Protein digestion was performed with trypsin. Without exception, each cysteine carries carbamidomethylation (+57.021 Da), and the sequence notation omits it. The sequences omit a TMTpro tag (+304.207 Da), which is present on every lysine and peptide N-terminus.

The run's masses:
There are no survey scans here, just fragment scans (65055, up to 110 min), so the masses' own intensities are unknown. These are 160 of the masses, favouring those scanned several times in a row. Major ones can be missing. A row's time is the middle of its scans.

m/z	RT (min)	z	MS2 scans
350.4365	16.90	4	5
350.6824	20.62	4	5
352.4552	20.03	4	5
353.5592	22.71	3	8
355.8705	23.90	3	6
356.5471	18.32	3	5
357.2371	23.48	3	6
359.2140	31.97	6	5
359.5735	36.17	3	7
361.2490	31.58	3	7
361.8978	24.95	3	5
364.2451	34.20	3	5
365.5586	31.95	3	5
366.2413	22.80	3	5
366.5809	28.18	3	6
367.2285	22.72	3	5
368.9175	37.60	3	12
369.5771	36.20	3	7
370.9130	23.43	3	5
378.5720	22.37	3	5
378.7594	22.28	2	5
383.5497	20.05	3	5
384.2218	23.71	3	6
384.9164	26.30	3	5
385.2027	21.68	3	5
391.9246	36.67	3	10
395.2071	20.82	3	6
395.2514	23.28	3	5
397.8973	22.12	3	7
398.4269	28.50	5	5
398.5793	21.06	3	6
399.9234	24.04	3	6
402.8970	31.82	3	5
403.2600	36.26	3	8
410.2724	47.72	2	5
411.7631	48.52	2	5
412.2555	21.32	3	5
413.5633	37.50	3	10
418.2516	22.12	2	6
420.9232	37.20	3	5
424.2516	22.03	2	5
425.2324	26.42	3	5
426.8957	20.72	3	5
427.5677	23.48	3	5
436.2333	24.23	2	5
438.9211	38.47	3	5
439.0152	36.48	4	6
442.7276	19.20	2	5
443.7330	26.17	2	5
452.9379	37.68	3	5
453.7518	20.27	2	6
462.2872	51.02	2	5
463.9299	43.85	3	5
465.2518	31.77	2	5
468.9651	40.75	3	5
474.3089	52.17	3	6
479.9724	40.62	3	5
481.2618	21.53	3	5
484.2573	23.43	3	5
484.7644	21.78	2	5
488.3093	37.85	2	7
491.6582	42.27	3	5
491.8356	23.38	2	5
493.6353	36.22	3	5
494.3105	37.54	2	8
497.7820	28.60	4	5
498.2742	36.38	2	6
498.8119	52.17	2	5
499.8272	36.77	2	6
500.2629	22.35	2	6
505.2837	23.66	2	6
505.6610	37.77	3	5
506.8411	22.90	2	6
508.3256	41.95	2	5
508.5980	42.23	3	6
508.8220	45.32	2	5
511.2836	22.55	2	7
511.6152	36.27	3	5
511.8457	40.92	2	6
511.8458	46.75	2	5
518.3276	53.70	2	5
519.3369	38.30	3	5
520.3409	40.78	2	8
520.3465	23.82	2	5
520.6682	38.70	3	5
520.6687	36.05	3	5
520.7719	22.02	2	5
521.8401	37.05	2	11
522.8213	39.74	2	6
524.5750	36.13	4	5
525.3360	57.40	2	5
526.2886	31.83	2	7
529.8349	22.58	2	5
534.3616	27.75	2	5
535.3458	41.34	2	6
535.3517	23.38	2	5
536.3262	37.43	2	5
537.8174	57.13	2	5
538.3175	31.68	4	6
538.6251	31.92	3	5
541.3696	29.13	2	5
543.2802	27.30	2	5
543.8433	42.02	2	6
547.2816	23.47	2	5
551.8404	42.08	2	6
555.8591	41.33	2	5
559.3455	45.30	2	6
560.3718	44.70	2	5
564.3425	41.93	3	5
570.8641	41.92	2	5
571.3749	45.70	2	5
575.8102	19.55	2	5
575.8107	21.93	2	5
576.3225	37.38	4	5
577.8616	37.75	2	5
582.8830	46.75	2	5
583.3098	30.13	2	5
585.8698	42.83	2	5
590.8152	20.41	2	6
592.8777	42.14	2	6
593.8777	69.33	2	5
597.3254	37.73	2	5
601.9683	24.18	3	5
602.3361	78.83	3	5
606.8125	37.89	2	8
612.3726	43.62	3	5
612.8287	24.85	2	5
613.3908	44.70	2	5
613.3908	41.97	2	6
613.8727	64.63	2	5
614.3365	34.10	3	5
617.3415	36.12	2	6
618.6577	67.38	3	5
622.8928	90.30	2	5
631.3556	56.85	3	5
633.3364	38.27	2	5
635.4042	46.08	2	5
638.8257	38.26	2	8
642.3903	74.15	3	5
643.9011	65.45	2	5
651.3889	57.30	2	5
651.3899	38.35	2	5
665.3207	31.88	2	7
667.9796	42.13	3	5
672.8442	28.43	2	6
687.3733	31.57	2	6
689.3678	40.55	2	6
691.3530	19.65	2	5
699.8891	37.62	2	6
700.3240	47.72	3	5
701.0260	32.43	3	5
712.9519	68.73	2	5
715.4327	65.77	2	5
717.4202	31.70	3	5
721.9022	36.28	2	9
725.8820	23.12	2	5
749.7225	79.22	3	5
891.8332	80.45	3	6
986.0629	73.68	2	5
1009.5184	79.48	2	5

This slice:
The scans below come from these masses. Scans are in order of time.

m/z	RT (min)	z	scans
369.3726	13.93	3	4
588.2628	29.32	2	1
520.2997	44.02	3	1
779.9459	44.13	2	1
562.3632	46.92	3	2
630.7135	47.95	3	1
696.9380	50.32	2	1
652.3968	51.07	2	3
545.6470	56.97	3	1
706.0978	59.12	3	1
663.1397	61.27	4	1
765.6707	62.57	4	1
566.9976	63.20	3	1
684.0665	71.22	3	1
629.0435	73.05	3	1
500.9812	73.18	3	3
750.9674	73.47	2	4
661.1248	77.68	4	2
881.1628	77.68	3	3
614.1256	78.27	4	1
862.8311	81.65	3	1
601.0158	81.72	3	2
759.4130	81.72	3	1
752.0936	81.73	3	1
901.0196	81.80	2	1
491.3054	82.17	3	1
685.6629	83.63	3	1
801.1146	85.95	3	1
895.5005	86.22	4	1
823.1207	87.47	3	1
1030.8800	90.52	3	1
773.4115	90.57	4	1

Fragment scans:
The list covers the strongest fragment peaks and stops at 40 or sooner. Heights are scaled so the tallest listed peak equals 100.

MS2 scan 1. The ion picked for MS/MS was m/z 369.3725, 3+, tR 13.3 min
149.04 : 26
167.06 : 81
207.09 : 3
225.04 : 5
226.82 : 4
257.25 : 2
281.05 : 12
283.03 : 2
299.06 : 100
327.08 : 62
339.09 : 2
Peptide matches: no peptide assigned

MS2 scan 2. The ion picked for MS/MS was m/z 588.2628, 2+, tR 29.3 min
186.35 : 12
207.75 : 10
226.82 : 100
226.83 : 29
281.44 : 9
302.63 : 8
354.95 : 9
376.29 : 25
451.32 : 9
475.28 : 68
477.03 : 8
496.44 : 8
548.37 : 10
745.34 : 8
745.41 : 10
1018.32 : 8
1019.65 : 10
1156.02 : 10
Peptide matches: unknown

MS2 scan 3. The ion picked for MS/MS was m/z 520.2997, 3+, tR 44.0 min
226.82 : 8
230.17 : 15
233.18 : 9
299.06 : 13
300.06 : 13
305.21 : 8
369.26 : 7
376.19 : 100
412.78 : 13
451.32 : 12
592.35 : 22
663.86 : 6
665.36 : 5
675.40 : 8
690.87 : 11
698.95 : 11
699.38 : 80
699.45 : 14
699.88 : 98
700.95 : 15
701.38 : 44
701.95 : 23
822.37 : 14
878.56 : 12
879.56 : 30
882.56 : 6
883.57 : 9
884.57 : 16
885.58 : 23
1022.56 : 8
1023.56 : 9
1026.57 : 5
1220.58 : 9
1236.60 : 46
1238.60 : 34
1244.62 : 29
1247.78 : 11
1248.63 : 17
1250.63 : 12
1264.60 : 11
Peptide matches:
#1 KSPFDSGGR [0.90]
Peak identities: 305.21 is cleaved tag | 369.26 is b1 2+ | 376.19 is y4 | 412.78 is b2 2+ | 592.35 is b5 2+ | 822.37 is y8

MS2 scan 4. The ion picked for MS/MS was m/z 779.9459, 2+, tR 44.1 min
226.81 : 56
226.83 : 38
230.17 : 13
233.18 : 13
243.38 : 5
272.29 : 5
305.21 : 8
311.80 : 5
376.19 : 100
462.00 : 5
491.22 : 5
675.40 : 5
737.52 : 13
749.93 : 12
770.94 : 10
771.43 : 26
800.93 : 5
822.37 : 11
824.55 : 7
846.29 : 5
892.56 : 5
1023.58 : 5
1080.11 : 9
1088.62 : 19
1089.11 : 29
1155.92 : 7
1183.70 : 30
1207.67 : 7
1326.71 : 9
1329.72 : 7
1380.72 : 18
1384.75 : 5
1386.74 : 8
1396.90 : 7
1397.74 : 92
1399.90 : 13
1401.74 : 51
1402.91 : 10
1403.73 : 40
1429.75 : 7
Peptide matches:
#1 KSPFDSGGR [0.99]
Peak identities: 305.21 is cleaved tag | 376.19 is y4 | 491.22 is y5 | 737.52 is b1 | 770.94 is precursor-H2O 2+ | 771.43 is precursor-NH3 2+ | 822.37 is y8 | 824.55 is b2 | 1183.70 is b5

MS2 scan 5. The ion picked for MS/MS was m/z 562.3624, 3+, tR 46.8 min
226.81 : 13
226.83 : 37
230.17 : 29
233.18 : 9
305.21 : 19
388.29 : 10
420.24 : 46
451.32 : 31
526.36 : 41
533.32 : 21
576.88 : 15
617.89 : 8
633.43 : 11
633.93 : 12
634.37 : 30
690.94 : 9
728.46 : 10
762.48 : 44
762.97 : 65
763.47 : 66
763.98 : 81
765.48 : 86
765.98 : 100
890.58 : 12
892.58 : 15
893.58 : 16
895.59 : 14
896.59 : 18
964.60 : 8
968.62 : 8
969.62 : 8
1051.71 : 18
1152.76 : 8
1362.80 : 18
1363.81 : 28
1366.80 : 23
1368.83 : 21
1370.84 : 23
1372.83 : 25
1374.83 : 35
Peptide matches:
#1 DITPAKK [0.98]
Peak identities: 305.21 is cleaved tag | 420.24 is b1 | 451.32 is y1 | 526.36 is y4 2+ | 533.32 is b2 | 576.88 is y5 2+ | 617.89 is b6 2+ | 633.43 is y6 2+ | 633.93 is y6 2+ isotope | 634.37 is b3 | 1051.71 is y4 | 1152.76 is y5

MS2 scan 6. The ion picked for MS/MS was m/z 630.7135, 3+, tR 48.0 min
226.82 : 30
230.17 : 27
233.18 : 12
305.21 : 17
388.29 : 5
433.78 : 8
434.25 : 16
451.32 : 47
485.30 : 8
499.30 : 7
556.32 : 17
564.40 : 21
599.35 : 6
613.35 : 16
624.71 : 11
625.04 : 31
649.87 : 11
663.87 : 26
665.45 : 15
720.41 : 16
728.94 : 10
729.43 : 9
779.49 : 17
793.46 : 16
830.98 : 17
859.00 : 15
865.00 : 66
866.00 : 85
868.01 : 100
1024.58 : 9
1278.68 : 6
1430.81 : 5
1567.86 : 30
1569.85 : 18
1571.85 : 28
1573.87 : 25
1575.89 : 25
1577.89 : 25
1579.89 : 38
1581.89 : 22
Peptide matches:
#1 EKMNNTLK [0.99]
Peak identities: 305.21 is cleaved tag | 433.78 is b2 2+ | 434.25 is b1 | 451.32 is y1 | 499.30 is b3 2+ | 556.32 is b4 2+ | 564.40 is y2 | 613.35 is b5 2+ | 624.71 is precursor-H2O 3+ | 625.04 is precursor-NH3 3+ | 663.87 is b6 2+ | 665.45 is y3 | 720.41 is b7 2+ | 728.94 is y7 2+ | 779.49 is y4 | 1024.58 is y6

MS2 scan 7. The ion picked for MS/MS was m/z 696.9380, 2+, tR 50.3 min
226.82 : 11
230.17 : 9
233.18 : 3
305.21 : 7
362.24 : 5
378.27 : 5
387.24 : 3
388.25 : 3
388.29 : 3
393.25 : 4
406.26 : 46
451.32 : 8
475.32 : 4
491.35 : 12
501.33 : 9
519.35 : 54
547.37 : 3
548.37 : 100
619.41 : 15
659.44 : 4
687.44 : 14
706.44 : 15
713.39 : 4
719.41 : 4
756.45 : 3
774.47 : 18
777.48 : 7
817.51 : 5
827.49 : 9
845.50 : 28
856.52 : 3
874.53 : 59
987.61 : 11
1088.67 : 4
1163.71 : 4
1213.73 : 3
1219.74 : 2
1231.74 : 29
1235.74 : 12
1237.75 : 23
Peptide matches:
#1 TLPASAPK [0.99]
Peak identities: 305.21 is cleaved tag | 378.27 is a1 | 406.26 is b1 | 451.32 is y1 | 491.35 is a2 | 501.33 is b2-H2O | 519.35 is b2 | 548.37 is y2 | 619.41 is y3 | 659.44 is a4 | 687.44 is b4 | 706.44 is y4 | 756.45 is b5-H2O | 774.47 is b5 | 777.48 is y5 | 817.51 is a6 | 827.49 is b6-H2O | 845.50 is b6 | 856.52 is y6-H2O | 874.53 is y6 | 987.61 is y7

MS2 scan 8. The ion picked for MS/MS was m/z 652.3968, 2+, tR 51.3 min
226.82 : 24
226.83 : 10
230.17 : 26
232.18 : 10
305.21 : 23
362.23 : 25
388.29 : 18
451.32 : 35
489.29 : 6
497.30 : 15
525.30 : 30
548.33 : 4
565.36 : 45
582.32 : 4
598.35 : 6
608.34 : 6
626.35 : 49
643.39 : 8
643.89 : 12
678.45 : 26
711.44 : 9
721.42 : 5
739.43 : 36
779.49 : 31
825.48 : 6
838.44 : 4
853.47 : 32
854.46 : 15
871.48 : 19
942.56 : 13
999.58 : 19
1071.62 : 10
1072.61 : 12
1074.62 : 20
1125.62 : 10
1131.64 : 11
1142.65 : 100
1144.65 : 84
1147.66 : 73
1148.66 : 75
Peptide matches: unknown

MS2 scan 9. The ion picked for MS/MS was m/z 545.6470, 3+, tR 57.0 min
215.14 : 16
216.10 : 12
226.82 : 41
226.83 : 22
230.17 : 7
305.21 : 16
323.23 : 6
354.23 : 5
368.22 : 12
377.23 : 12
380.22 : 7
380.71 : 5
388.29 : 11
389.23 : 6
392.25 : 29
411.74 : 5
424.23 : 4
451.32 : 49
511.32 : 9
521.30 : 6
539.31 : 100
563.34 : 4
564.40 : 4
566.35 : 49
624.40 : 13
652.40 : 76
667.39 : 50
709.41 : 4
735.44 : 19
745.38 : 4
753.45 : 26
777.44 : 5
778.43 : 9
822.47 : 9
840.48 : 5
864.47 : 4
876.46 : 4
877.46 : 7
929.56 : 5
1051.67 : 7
Peptide matches:
#1 SFITSQTDK [0.99]
Peak identities: 215.14 is internal-IT | 216.10 is internal-SQ | 305.21 is cleaved tag | 389.23 is y4-H2O 2+ | 392.25 is b1 | 451.32 is y1 | 511.32 is a2 | 521.30 is b2-H2O | 539.31 is b2 | 566.35 is y2 | 624.40 is a3 | 652.40 is b3 | 667.39 is y3 | 735.44 is b4-H2O | 753.45 is b4 | 777.44 is y4-H2O | 778.43 is y4-NH3 | 822.47 is b5-H2O | 840.48 is b5 | 864.47 is y5-H2O

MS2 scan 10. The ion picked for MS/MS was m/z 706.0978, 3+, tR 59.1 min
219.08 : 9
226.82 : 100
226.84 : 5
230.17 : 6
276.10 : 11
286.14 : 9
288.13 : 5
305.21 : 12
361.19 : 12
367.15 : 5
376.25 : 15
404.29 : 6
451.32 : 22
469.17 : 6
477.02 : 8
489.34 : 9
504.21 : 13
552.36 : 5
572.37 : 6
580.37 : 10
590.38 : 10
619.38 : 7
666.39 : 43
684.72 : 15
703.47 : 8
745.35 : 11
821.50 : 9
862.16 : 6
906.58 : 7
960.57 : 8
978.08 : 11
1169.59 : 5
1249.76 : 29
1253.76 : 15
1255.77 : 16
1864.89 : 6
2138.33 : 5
Peptide matches: not identified

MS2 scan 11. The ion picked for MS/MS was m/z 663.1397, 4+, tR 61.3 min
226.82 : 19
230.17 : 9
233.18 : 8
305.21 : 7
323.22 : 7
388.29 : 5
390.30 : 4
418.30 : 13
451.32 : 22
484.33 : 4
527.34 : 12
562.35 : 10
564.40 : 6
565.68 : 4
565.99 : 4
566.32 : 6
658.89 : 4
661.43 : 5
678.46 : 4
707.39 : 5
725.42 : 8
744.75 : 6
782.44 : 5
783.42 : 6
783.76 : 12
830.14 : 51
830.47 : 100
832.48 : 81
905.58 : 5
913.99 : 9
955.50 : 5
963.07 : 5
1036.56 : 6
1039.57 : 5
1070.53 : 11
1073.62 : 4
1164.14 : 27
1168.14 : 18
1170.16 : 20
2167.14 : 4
Peptide matches:
#1 LSGYTEDEKLNIAKR [0.99]
Peak identities: 226.82 is y3 3+ | 305.21 is cleaved tag | 390.30 is a1 | 418.30 is b1 | 484.33 is y7 3+ | 527.34 is y8 3+ | 562.35 is b3 | 565.68 is y9 3+ | 658.89 is precursor-NH3 4+ | 661.43 is y3-NH3 | 678.46 is y3 | 725.42 is b4 | 744.75 is y14 3+ | 905.58 is y5 | 955.50 is b6 | 963.07 is y11 2+ | 1070.53 is b7

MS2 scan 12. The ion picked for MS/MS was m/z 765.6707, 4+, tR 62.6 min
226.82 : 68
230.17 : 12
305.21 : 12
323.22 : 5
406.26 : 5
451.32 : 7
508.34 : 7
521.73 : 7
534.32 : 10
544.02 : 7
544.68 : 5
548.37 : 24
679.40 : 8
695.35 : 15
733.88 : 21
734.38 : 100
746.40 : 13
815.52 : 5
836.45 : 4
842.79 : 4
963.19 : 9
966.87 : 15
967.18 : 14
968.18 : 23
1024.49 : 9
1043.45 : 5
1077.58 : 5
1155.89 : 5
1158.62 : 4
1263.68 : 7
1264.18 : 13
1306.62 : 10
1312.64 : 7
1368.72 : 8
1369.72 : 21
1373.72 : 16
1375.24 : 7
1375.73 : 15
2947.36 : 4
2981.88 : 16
Peptide matches:
#1 TQPDYDYQDGKSILKGYR [0.90]
Peak identities: 305.21 is cleaved tag | 406.26 is b1 | 534.32 is b2 | 544.02 is y9 3+ | 679.40 is y12 3+ | 746.40 is b4 | 815.52 is y9 2+ | 842.79 is y16 3+ | 1024.49 is b6 | 1263.68 is y16 2+ | 1264.18 is y16 2+ isotope

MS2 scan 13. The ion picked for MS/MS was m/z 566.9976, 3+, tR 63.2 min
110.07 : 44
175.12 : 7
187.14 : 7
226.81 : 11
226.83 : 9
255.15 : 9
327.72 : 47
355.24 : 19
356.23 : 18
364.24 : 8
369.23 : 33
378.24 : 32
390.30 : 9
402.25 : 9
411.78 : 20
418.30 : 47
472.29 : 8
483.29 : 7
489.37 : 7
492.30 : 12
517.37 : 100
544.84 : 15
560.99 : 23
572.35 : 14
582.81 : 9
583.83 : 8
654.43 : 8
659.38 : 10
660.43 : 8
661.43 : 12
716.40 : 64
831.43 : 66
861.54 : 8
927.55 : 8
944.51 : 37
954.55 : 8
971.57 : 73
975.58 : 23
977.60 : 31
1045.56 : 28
Peptide matches:
#1 LVHTLN[Deamidated]GSGLAVGR [0.99]
Peak identities: 110.07 is imm. H | 175.12 is y1 | 327.72 is b3 2+ | 369.23 is b4-H2O 2+ | 378.24 is b4 2+ | 390.30 is a1 | 402.25 is y4 | 418.30 is b1 | 483.29 is b6-H2O 2+ | 489.37 is a2 | 492.30 is b6 2+ | 517.37 is b2 | 560.99 is precursor-H2O 3+ | 572.35 is y6 | 582.81 is y12-H2O 2+ | 583.83 is b9-H2O 2+ | 654.43 is b3 | 659.38 is y7 | 716.40 is y8 | 831.43 is y9 | 944.51 is y10 | 1045.56 is y11

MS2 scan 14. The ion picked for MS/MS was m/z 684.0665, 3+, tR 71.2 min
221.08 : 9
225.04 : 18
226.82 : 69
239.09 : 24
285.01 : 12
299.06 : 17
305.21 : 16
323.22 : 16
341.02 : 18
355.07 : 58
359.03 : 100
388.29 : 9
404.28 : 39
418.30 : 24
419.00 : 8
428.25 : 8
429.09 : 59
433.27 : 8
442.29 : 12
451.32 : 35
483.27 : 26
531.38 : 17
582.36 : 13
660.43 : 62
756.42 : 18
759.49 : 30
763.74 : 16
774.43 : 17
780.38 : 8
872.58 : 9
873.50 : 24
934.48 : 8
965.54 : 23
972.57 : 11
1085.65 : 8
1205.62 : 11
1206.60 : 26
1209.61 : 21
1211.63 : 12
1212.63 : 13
Peptide matches:
#1 VPAN[Deamidated]SVVIPGTQMK [0.95]
Peak identities: 305.21 is cleaved tag | 404.28 is b1 | 451.32 is y1 | 483.27 is y6 2+ | 582.36 is y2 | 756.42 is b5-H2O | 774.43 is b5 | 873.50 is b6 | 965.54 is y6 | 972.57 is b7 | 1085.65 is b8

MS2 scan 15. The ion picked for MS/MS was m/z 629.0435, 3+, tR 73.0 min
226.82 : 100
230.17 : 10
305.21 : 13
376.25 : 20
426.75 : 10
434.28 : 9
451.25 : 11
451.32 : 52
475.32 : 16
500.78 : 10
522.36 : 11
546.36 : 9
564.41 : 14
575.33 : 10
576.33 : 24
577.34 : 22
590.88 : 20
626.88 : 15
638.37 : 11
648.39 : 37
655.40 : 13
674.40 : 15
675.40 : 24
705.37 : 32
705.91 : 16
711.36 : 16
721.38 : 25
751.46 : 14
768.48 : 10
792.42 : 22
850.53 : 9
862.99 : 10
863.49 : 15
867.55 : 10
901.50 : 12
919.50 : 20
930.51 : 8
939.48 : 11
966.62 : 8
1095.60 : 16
Peptide matches:
#1 AVN[Deamidated]DLTVVILNRPR [0.99]
Peak identities: 305.21 is cleaved tag | 376.25 is b1 | 434.28 is y7 2+ | 475.32 is b2 | 590.88 is y10 2+ | 638.37 is y5-NH3 | 648.39 is y11 2+ | 655.40 is y5 | 705.37 is b4 | 705.91 is y12 2+ | 751.46 is y6-NH3 | 768.48 is y6 | 850.53 is y7-NH3 | 867.55 is y7 | 901.50 is b6-H2O | 919.50 is b6 | 966.62 is y8

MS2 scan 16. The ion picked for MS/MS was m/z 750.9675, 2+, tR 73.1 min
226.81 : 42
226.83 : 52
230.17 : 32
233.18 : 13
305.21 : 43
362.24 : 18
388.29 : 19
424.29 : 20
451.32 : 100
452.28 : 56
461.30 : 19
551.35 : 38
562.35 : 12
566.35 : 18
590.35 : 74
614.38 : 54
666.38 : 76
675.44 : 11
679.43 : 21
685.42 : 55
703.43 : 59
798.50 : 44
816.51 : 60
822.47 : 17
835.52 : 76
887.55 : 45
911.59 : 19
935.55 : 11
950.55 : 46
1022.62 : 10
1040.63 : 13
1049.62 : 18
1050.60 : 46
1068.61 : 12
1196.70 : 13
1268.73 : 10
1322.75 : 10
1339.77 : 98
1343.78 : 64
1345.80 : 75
Peptide matches:
#1 GVEILAYK [0.99]
Peak identities: 305.21 is cleaved tag | 362.24 is b1 | 451.32 is y1 | 461.30 is b2 | 562.35 is a3 | 590.35 is b3 | 614.38 is y2 | 675.44 is a4 | 685.42 is y3 | 703.43 is b4 | 798.50 is y4 | 816.51 is b5 | 887.55 is b6 | 911.59 is y5 | 1022.62 is y6-H2O | 1040.63 is y6

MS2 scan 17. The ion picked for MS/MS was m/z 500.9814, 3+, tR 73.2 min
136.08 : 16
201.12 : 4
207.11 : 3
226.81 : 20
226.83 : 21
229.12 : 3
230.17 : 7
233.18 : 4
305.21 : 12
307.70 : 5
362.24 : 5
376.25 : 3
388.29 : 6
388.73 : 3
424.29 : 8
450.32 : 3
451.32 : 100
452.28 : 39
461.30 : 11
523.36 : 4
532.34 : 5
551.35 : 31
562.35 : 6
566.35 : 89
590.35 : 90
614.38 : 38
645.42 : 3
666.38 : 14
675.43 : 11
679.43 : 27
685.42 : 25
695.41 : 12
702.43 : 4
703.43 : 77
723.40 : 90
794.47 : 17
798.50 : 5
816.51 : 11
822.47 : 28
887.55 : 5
Same neutral mass as scan 16, in a different charge state and at about the same time. The peaks in common include scan 16's b3, b4, b5, b6, y1, y2, y3 and y4.
Peptide matches:
#1 GVEILAYK [0.99]
Peak identities: 136.08 is imm. Y | 201.12 is internal-VE-CO | 229.12 is internal-VE | 305.21 is cleaved tag | 307.70 is y2 2+ | 362.24 is b1 | 451.32 is y1 | 461.30 is b2 | 562.35 is a3 | 590.35 is b3 | 614.38 is y2 | 675.43 is a4 | 685.42 is y3 | 703.43 is b4 | 798.50 is y4 | 816.51 is b5 | 887.55 is b6

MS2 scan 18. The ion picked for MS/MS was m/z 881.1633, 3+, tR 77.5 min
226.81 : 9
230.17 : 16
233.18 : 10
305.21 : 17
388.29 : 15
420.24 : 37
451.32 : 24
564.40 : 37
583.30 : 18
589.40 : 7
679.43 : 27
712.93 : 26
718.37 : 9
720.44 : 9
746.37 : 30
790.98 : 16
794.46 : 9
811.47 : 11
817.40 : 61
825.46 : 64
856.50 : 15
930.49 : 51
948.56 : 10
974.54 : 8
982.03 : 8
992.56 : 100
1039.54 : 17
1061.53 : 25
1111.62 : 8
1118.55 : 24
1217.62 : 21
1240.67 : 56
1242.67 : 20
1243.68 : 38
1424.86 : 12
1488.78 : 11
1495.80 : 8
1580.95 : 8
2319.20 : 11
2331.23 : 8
Peptide matches:
#1 DYYAIMGVKPTDDLK [0.99]
Peak identities: 305.21 is cleaved tag | 420.24 is b1 | 451.32 is y1 | 564.40 is y2 | 583.30 is b2 | 589.40 is internal-GVK | 679.43 is y3 | 712.93 is y7 2+ | 718.37 is a3 | 720.44 is internal-MGVK | 746.37 is b3 | 790.98 is y9 2+ | 794.46 is y4 | 817.40 is b4 | 825.46 is b9 2+ | 856.50 is y10 2+ | 930.49 is b5 | 948.56 is y12 2+ | 974.54 is y6-H2O | 982.03 is b12 2+ | 992.56 is y6 | 1039.54 is b13 2+ | 1061.53 is b6 | 1111.62 is y14 2+ | 1118.55 is b7 | 1217.62 is b8 | 1424.86 is y7 | 1580.95 is y9

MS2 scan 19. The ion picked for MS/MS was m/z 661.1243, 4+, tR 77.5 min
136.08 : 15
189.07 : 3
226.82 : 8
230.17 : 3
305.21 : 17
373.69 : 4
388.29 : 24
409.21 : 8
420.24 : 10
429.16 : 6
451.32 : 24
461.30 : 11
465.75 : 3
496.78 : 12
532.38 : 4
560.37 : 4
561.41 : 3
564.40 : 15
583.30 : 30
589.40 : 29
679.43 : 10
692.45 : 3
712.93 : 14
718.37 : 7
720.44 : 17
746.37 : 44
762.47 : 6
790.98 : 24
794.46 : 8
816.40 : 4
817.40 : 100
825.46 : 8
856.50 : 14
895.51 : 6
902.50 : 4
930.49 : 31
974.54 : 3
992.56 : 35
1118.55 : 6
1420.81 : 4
Same neutral mass as scan 18, in a different charge state and at about the same time. Recurring here: that scan's y1, y2, y3, y4, y6, y7 2+, y9 2+ and y10 2+.
Peptide matches:
#1 DYYAIMGVKPTDDLK [0.99]
Peak identities: 136.08 is imm. Y | 189.07 is internal-MG | 305.21 is cleaved tag | 420.24 is b1 | 429.16 is internal-PTDD | 451.32 is y1 | 496.78 is y6 2+ | 532.38 is internal-VK | 564.40 is y2 | 583.30 is b2 | 589.40 is internal-GVK | 679.43 is y3 | 712.93 is y7 2+ | 718.37 is a3 | 720.44 is internal-MGVK | 746.37 is b3 | 762.47 is y8 2+ | 790.98 is y9 2+ | 794.46 is y4 | 817.40 is b4 | 825.46 is b9 2+ | 856.50 is y10 2+ | 895.51 is y5 | 902.50 is a5 | 930.49 is b5 | 974.54 is y6-H2O | 992.56 is y6 | 1118.55 is b7

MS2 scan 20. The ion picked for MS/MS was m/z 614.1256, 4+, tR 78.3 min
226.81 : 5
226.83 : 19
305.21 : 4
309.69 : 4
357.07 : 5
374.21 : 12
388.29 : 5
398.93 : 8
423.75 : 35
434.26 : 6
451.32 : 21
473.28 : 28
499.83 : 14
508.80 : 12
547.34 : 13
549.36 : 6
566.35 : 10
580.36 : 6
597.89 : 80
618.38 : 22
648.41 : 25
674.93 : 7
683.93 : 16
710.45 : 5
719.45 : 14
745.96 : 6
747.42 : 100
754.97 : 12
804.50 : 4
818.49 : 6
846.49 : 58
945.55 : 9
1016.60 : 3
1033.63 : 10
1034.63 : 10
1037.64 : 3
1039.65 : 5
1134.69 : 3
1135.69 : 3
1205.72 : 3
Peptide matches:
#1 ELAEVVAAATPVKDK [0.99]
Peak identities: 305.21 is cleaved tag | 398.93 is y5 3+ | 434.26 is b1 | 451.32 is y1 | 499.83 is y3 2+ | 547.34 is b2 | 549.36 is y4 2+ | 566.35 is y2 | 597.89 is y5 2+ | 618.38 is b3 | 648.41 is y6 2+ | 674.93 is y7-H2O 2+ | 683.93 is y7 2+ | 710.45 is y8-H2O 2+ | 719.45 is y8 2+ | 745.96 is y9-H2O 2+ | 747.42 is b4 | 754.97 is y9 2+ | 804.50 is y10 2+ | 818.49 is precursor 3+ | 846.49 is b5 | 945.55 is b6 | 1016.60 is b7

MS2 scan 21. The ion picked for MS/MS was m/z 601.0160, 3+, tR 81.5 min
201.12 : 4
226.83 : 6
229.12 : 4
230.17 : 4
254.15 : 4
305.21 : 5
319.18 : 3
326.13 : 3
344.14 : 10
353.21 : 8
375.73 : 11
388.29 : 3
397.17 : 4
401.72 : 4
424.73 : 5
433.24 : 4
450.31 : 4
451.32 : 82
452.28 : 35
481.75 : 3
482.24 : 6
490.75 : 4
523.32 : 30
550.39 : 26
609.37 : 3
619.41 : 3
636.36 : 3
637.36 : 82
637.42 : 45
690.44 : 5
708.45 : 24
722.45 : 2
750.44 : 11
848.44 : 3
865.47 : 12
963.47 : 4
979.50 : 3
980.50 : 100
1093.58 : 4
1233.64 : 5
Peptide matches:
#1 FANLDDLASVK [0.99]
Peak identities: 201.12 is internal-LD-CO | 229.12 is internal-LD | 305.21 is cleaved tag | 344.14 is internal-LDD | 451.32 is y1 | 452.28 is b1 | 523.32 is b2 | 550.39 is y2 | 609.37 is a3 | 619.41 is y3-H2O | 637.36 is b3 | 637.42 is y3 | 690.44 is y4-H2O | 708.45 is y4 | 722.45 is a4 | 750.44 is b4 | 848.44 is b5-NH3 | 865.47 is b5 | 963.47 is b6-NH3 | 980.50 is b6 | 1093.58 is b7 | 1233.64 is b9-H2O

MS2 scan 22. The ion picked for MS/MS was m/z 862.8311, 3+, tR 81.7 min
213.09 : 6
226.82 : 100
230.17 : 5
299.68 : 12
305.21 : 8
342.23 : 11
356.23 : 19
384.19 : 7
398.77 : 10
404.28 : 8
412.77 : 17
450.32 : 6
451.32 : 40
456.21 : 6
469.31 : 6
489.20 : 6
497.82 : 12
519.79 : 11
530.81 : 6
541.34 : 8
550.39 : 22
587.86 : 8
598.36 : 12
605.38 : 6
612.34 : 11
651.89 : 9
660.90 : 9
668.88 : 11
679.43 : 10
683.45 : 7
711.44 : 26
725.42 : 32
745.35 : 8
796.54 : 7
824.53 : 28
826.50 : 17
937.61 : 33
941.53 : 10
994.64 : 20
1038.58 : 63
Peptide matches:
#1 VHGLILGPTQEVPDFEVK [0.99]
Peak identities: 213.09 is internal-PD | 299.68 is b3 2+ | 305.21 is cleaved tag | 356.23 is b4 2+ | 384.19 is internal-GPTQ | 404.28 is b1 | 412.77 is b5 2+ | 451.32 is y1 | 456.21 is internal-PTQE | 469.31 is b6 2+ | 489.20 is internal-PDFE | 497.82 is b7 2+ | 519.79 is y6 2+ | 541.34 is b2 | 550.39 is y2 | 587.86 is b9-H2O 2+ | 598.36 is b3 | 651.89 is b10-H2O 2+ | 660.90 is b10 2+ | 679.43 is y3 | 683.45 is a4 | 711.44 is b4 | 725.42 is b11 2+ | 796.54 is a5 | 824.53 is b5 | 826.50 is y4 | 937.61 is b6 | 941.53 is y5 | 994.64 is b7 | 1038.58 is y6

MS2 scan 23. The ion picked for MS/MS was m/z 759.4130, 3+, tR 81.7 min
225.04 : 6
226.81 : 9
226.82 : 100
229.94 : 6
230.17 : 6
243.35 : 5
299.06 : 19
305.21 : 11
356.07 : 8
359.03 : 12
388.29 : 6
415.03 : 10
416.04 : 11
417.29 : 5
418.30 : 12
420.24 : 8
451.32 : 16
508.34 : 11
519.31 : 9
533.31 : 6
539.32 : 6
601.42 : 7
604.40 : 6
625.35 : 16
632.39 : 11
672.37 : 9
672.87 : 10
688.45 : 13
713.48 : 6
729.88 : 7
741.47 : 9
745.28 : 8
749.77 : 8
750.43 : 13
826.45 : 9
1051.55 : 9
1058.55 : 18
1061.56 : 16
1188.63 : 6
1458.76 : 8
Peptide matches:
#1 DVIWN[Deamidated]GNKDFFGVR [0.95]
Peak identities: 305.21 is cleaved tag | 420.24 is b1 | 519.31 is b2 | 604.40 is a3 | 625.35 is y5 | 632.39 is b3 | 672.37 is y9 2+ | 672.87 is y9 2+ isotope | 729.88 is y10 2+ | 826.45 is b9 2+ | 1051.55 is b13 2+ | 1458.76 is y10

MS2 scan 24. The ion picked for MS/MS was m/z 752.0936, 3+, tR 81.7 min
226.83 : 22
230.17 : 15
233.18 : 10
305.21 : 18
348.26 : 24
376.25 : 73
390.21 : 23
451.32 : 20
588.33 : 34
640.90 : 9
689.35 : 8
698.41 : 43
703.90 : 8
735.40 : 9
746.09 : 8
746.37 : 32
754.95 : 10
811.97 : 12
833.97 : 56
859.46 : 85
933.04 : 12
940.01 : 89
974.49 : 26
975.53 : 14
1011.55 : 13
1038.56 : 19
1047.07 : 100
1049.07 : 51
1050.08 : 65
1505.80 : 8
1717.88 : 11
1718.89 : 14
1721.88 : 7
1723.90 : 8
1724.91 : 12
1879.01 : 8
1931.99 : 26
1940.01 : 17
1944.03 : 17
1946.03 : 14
Peptide matches:
#1 APDFLKDIGGLETNR [0.99]
Peak identities: 305.21 is cleaved tag | 348.26 is a1 | 376.25 is b1 | 390.21 is y3 | 588.33 is b3 | 640.90 is b6 2+ | 689.35 is y6 | 698.41 is b7 2+ | 703.90 is y10 2+ | 735.40 is b4 | 746.09 is precursor-H2O 3+ | 746.37 is y7 | 754.95 is b8 2+ | 811.97 is b10 2+ | 833.97 is y12 2+ | 859.46 is y8 | 933.04 is b12 2+ | 940.01 is y14 2+ | 974.49 is y9 | 1879.01 is y14

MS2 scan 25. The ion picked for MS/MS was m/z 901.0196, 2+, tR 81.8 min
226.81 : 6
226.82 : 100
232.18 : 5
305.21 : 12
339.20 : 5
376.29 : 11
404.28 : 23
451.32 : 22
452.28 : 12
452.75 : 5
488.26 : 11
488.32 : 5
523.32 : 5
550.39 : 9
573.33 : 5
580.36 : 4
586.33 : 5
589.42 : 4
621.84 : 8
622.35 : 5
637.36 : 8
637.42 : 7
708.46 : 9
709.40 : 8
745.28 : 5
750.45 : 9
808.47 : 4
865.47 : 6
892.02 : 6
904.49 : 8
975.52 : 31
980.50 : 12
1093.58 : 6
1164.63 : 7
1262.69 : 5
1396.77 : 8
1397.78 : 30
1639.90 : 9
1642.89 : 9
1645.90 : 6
Same neutral mass as scan 21, at another charge and at about the same time. Recurring here: that scan's b4, b5, b6, b7, y1, y2, y3 and y4.
Peptide matches:
#1 FANLDDLASVK [0.99]
Peak identities: 305.21 is cleaved tag | 451.32 is y1 | 452.28 is b1 | 523.32 is b2 | 550.39 is y2 | 637.36 is b3 | 637.42 is y3 | 708.46 is y4 | 750.45 is b4 | 865.47 is b5 | 892.02 is precursor-H2O 2+ | 980.50 is b6 | 1093.58 is b7 | 1164.63 is b8

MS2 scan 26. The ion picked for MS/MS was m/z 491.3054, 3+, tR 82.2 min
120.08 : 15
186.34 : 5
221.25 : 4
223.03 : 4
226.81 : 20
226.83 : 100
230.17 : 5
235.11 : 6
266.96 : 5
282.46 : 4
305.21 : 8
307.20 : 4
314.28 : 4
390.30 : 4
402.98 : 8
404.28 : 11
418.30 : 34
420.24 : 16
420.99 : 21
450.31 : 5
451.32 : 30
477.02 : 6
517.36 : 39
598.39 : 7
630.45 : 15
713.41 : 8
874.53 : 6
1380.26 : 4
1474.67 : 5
Peptide matches:
#1 LVLEDFK [0.99]
Peak identities: 120.08 is imm. F | 305.21 is cleaved tag | 390.30 is a1 | 418.30 is b1 | 451.32 is y1 | 517.36 is b2 | 598.39 is y2 | 630.45 is b3 | 713.41 is y3 | 874.53 is b5

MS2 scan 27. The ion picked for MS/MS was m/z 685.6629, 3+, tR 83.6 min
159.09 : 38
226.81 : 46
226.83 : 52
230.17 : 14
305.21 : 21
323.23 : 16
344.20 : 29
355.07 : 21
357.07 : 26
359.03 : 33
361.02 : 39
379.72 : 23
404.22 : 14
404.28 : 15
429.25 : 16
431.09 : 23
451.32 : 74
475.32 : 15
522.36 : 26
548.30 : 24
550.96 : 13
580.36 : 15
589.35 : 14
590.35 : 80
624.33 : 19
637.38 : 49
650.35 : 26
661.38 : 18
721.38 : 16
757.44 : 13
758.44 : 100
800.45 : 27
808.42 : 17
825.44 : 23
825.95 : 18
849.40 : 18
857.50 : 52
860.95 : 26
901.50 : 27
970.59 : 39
Peptide matches:
#1 VMDASPWDCWVGTAR [0.90]
Peak identities: 159.09 is imm. W | 305.21 is cleaved tag | 404.22 is y4 | 404.28 is b1 | 650.35 is b3 | 721.38 is b4 | 808.42 is b5 | 849.40 is y7

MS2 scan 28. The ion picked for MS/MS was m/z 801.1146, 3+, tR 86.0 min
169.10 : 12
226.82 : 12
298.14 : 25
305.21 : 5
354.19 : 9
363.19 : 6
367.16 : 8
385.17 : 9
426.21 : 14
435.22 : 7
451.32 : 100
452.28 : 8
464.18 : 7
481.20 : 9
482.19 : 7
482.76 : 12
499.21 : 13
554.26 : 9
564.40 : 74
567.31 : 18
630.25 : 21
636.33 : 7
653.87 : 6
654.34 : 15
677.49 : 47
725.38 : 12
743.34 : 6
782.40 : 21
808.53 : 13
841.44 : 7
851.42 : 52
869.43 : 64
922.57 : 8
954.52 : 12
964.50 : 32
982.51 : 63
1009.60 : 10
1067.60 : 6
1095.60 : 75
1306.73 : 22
Peptide matches:
#1 FDSAGSLIPAESNMLIK [0.99]
Peak identities: 169.10 is internal-PA | 298.14 is internal-PAE | 305.21 is cleaved tag | 385.17 is internal-PAES | 451.32 is y1 | 452.28 is b1 | 499.21 is internal-PAESN | 564.40 is y2 | 567.31 is b2 | 630.25 is internal-PAESNM | 636.33 is b3-H2O | 653.87 is y9 2+ | 654.34 is b3 | 677.49 is y3 | 725.38 is b4 | 782.40 is b5 | 808.53 is y4 | 841.44 is a6 | 851.42 is b6-H2O | 869.43 is b6 | 922.57 is y5 | 954.52 is a7 | 964.50 is b7-H2O | 982.51 is b7 | 1009.60 is y6 | 1067.60 is a8 | 1095.60 is b8 | 1306.73 is y9

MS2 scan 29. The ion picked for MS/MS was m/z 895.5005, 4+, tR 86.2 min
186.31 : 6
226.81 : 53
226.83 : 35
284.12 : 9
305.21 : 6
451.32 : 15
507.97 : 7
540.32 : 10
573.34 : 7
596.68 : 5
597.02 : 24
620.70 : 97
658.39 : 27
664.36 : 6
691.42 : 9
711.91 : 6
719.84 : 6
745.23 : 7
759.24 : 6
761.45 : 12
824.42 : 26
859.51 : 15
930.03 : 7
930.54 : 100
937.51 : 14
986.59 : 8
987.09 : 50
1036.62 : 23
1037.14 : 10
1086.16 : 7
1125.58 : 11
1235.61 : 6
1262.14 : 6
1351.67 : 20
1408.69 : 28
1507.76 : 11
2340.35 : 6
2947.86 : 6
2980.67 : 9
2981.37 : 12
Peptide matches:
#1 KAAEREEVPVAAIVVGPEGMISYAINTR [0.90]
Peak identities: 284.12 is internal-GPE | 305.21 is cleaved tag | 507.97 is b8 3+ | 540.32 is b9 3+ | 573.34 is b10 3+ | 597.02 is b11 3+ | 620.70 is b12 3+ | 658.39 is b13 3+ | 691.42 is b14 3+ | 711.91 is b7 2+ | 761.45 is b8 2+ | 824.42 is y7 | 859.51 is b10 2+ | 930.54 is b12 2+ | 937.51 is y8 | 987.09 is b13 2+ | 1036.62 is b14 2+ | 1086.16 is b15 2+ | 1125.58 is y10 | 1351.67 is y12 | 1408.69 is y13 | 1507.76 is y14

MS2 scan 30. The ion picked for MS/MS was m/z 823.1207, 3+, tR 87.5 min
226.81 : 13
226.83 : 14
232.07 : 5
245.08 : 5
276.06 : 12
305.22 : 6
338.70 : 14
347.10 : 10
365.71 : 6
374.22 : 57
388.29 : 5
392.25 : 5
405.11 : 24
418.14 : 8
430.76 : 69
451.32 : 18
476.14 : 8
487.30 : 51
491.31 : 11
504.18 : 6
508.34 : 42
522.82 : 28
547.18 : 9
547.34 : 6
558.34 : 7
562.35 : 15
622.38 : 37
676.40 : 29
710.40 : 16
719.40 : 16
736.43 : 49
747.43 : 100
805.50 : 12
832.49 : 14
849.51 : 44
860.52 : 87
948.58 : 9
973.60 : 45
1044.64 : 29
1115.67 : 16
Peptide matches:
#1 SVANAIIAACDEVLNNGK [0.99]
Peak identities: 232.07 is internal-AC | 245.08 is internal-DE | 276.06 is internal-CD | 305.22 is cleaved tag | 347.10 is internal-ACD | 392.25 is b1 | 405.11 is internal-CDE | 418.14 is internal-AACD | 451.32 is y1 | 476.14 is internal-ACDE | 491.31 is b2 | 504.18 is internal-CDEV | 508.34 is y2 | 562.35 is b3 | 622.38 is y3 | 676.40 is b4 | 719.40 is y4-NH3 | 736.43 is y4 | 747.43 is b5 | 832.49 is y5-NH3 | 849.51 is y5 | 860.52 is b6 | 948.58 is y6 | 973.60 is b7 | 1044.64 is b8 | 1115.67 is b9

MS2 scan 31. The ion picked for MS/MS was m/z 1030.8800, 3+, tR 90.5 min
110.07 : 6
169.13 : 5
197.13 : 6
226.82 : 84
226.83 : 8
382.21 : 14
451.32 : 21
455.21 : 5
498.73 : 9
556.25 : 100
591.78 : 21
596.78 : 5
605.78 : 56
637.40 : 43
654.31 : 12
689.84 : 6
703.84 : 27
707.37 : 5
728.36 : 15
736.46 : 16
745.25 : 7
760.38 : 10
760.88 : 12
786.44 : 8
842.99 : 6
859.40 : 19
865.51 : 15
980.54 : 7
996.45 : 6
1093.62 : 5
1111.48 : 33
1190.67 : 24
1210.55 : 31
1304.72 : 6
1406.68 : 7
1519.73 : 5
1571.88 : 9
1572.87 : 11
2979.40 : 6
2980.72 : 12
Peptide matches:
#1 MYEMHDVPVLPGLNPLDEVWK [0.99]
Peak identities: 110.07 is imm. H | 169.13 is internal-VP-CO | 197.13 is internal-VP | 382.21 is internal-PGLN | 451.32 is y1 | 455.21 is internal-PLDE | 498.73 is b5 2+ | 556.25 is b6 2+ | 596.78 is b7-H2O 2+ | 605.78 is b7 2+ | 637.40 is y2 | 654.31 is b8 2+ | 703.84 is b9 2+ | 728.36 is b3 | 736.46 is y3 | 760.38 is b10 2+ | 760.88 is b10 2+ isotope | 786.44 is y11 2+ | 842.99 is y12 2+ | 859.40 is b4 | 865.51 is y4 | 980.54 is y5 | 996.45 is b5 | 1093.62 is y6 | 1111.48 is b6 | 1190.67 is y7 | 1210.55 is b7 | 1304.72 is y8 | 1406.68 is b9 | 1571.88 is y11

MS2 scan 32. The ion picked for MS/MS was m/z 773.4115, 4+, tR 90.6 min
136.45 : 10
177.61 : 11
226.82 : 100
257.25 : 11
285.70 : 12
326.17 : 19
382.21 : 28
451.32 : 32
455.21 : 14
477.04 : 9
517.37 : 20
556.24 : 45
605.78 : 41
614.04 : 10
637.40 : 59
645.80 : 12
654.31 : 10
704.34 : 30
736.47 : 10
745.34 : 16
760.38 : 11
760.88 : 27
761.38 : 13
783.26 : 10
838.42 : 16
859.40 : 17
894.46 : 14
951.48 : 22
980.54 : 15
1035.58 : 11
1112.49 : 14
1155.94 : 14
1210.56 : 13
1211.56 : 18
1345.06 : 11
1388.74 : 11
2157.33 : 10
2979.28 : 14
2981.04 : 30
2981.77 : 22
Same neutral mass as scan 31, in a different charge state and at about the same time. Shared peaks include scan 31's b7, b7 2+, b8 2+, b10 2+, y1, y2, y3 and y5.
Peptide matches:
#1 MYEMHDVPVLPGLNPLDEVWK [0.90]
Peak identities: 326.17 is internal-PLD | 382.21 is internal-PGLN | 451.32 is y1 | 556.24 is b6 2+ | 605.78 is b7 2+ | 637.40 is y2 | 654.31 is b8 2+ | 736.47 is y3 | 760.38 is b10 2+ | 859.40 is b4 | 980.54 is y5 | 1210.56 is b7 | 1211.56 is b7 isotope

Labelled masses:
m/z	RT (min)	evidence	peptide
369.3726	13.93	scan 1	unlabelled
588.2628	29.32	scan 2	unlabelled
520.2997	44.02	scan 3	KSPFDSGGR
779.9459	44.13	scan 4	KSPFDSGGR
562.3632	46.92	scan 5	DITPAKK
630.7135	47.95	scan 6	EKMNNTLK
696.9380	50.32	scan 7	TLPASAPK
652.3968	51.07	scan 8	unlabelled
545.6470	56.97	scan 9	SFITSQTDK
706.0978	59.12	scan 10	unlabelled
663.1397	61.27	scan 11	LSGYTEDEKLNIAKR
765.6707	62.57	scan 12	TQPDYDYQDGKSILKGYR
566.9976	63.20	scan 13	LVHTLN[Deamidated]GSGLAVGR
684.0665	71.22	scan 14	VPAN[Deamidated]SVVIPGTQMK
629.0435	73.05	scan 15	AVN[Deamidated]DLTVVILNRPR
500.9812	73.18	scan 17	GVEILAYK
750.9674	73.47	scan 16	GVEILAYK
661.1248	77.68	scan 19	DYYAIMGVKPTDDLK
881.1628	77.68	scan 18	DYYAIMGVKPTDDLK
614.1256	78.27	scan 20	ELAEVVAAATPVKDK
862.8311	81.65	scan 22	VHGLILGPTQEVPDFEVK
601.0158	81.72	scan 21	FANLDDLASVK
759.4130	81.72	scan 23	DVIWN[Deamidated]GNKDFFGVR
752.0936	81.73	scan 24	APDFLKDIGGLETNR
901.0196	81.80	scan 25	FANLDDLASVK
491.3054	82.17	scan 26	LVLEDFK
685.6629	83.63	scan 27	VMDASPWDCWVGTAR
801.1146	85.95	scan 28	FDSAGSLIPAESNMLIK
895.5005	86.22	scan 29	KAAEREEVPVAAIVVGPEGMISYAINTR
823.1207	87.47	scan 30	SVANAIIAACDEVLNNGK
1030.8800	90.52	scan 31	MYEMHDVPVLPGLNPLDEVWK
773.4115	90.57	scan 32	MYEMHDVPVLPGLNPLDEVWK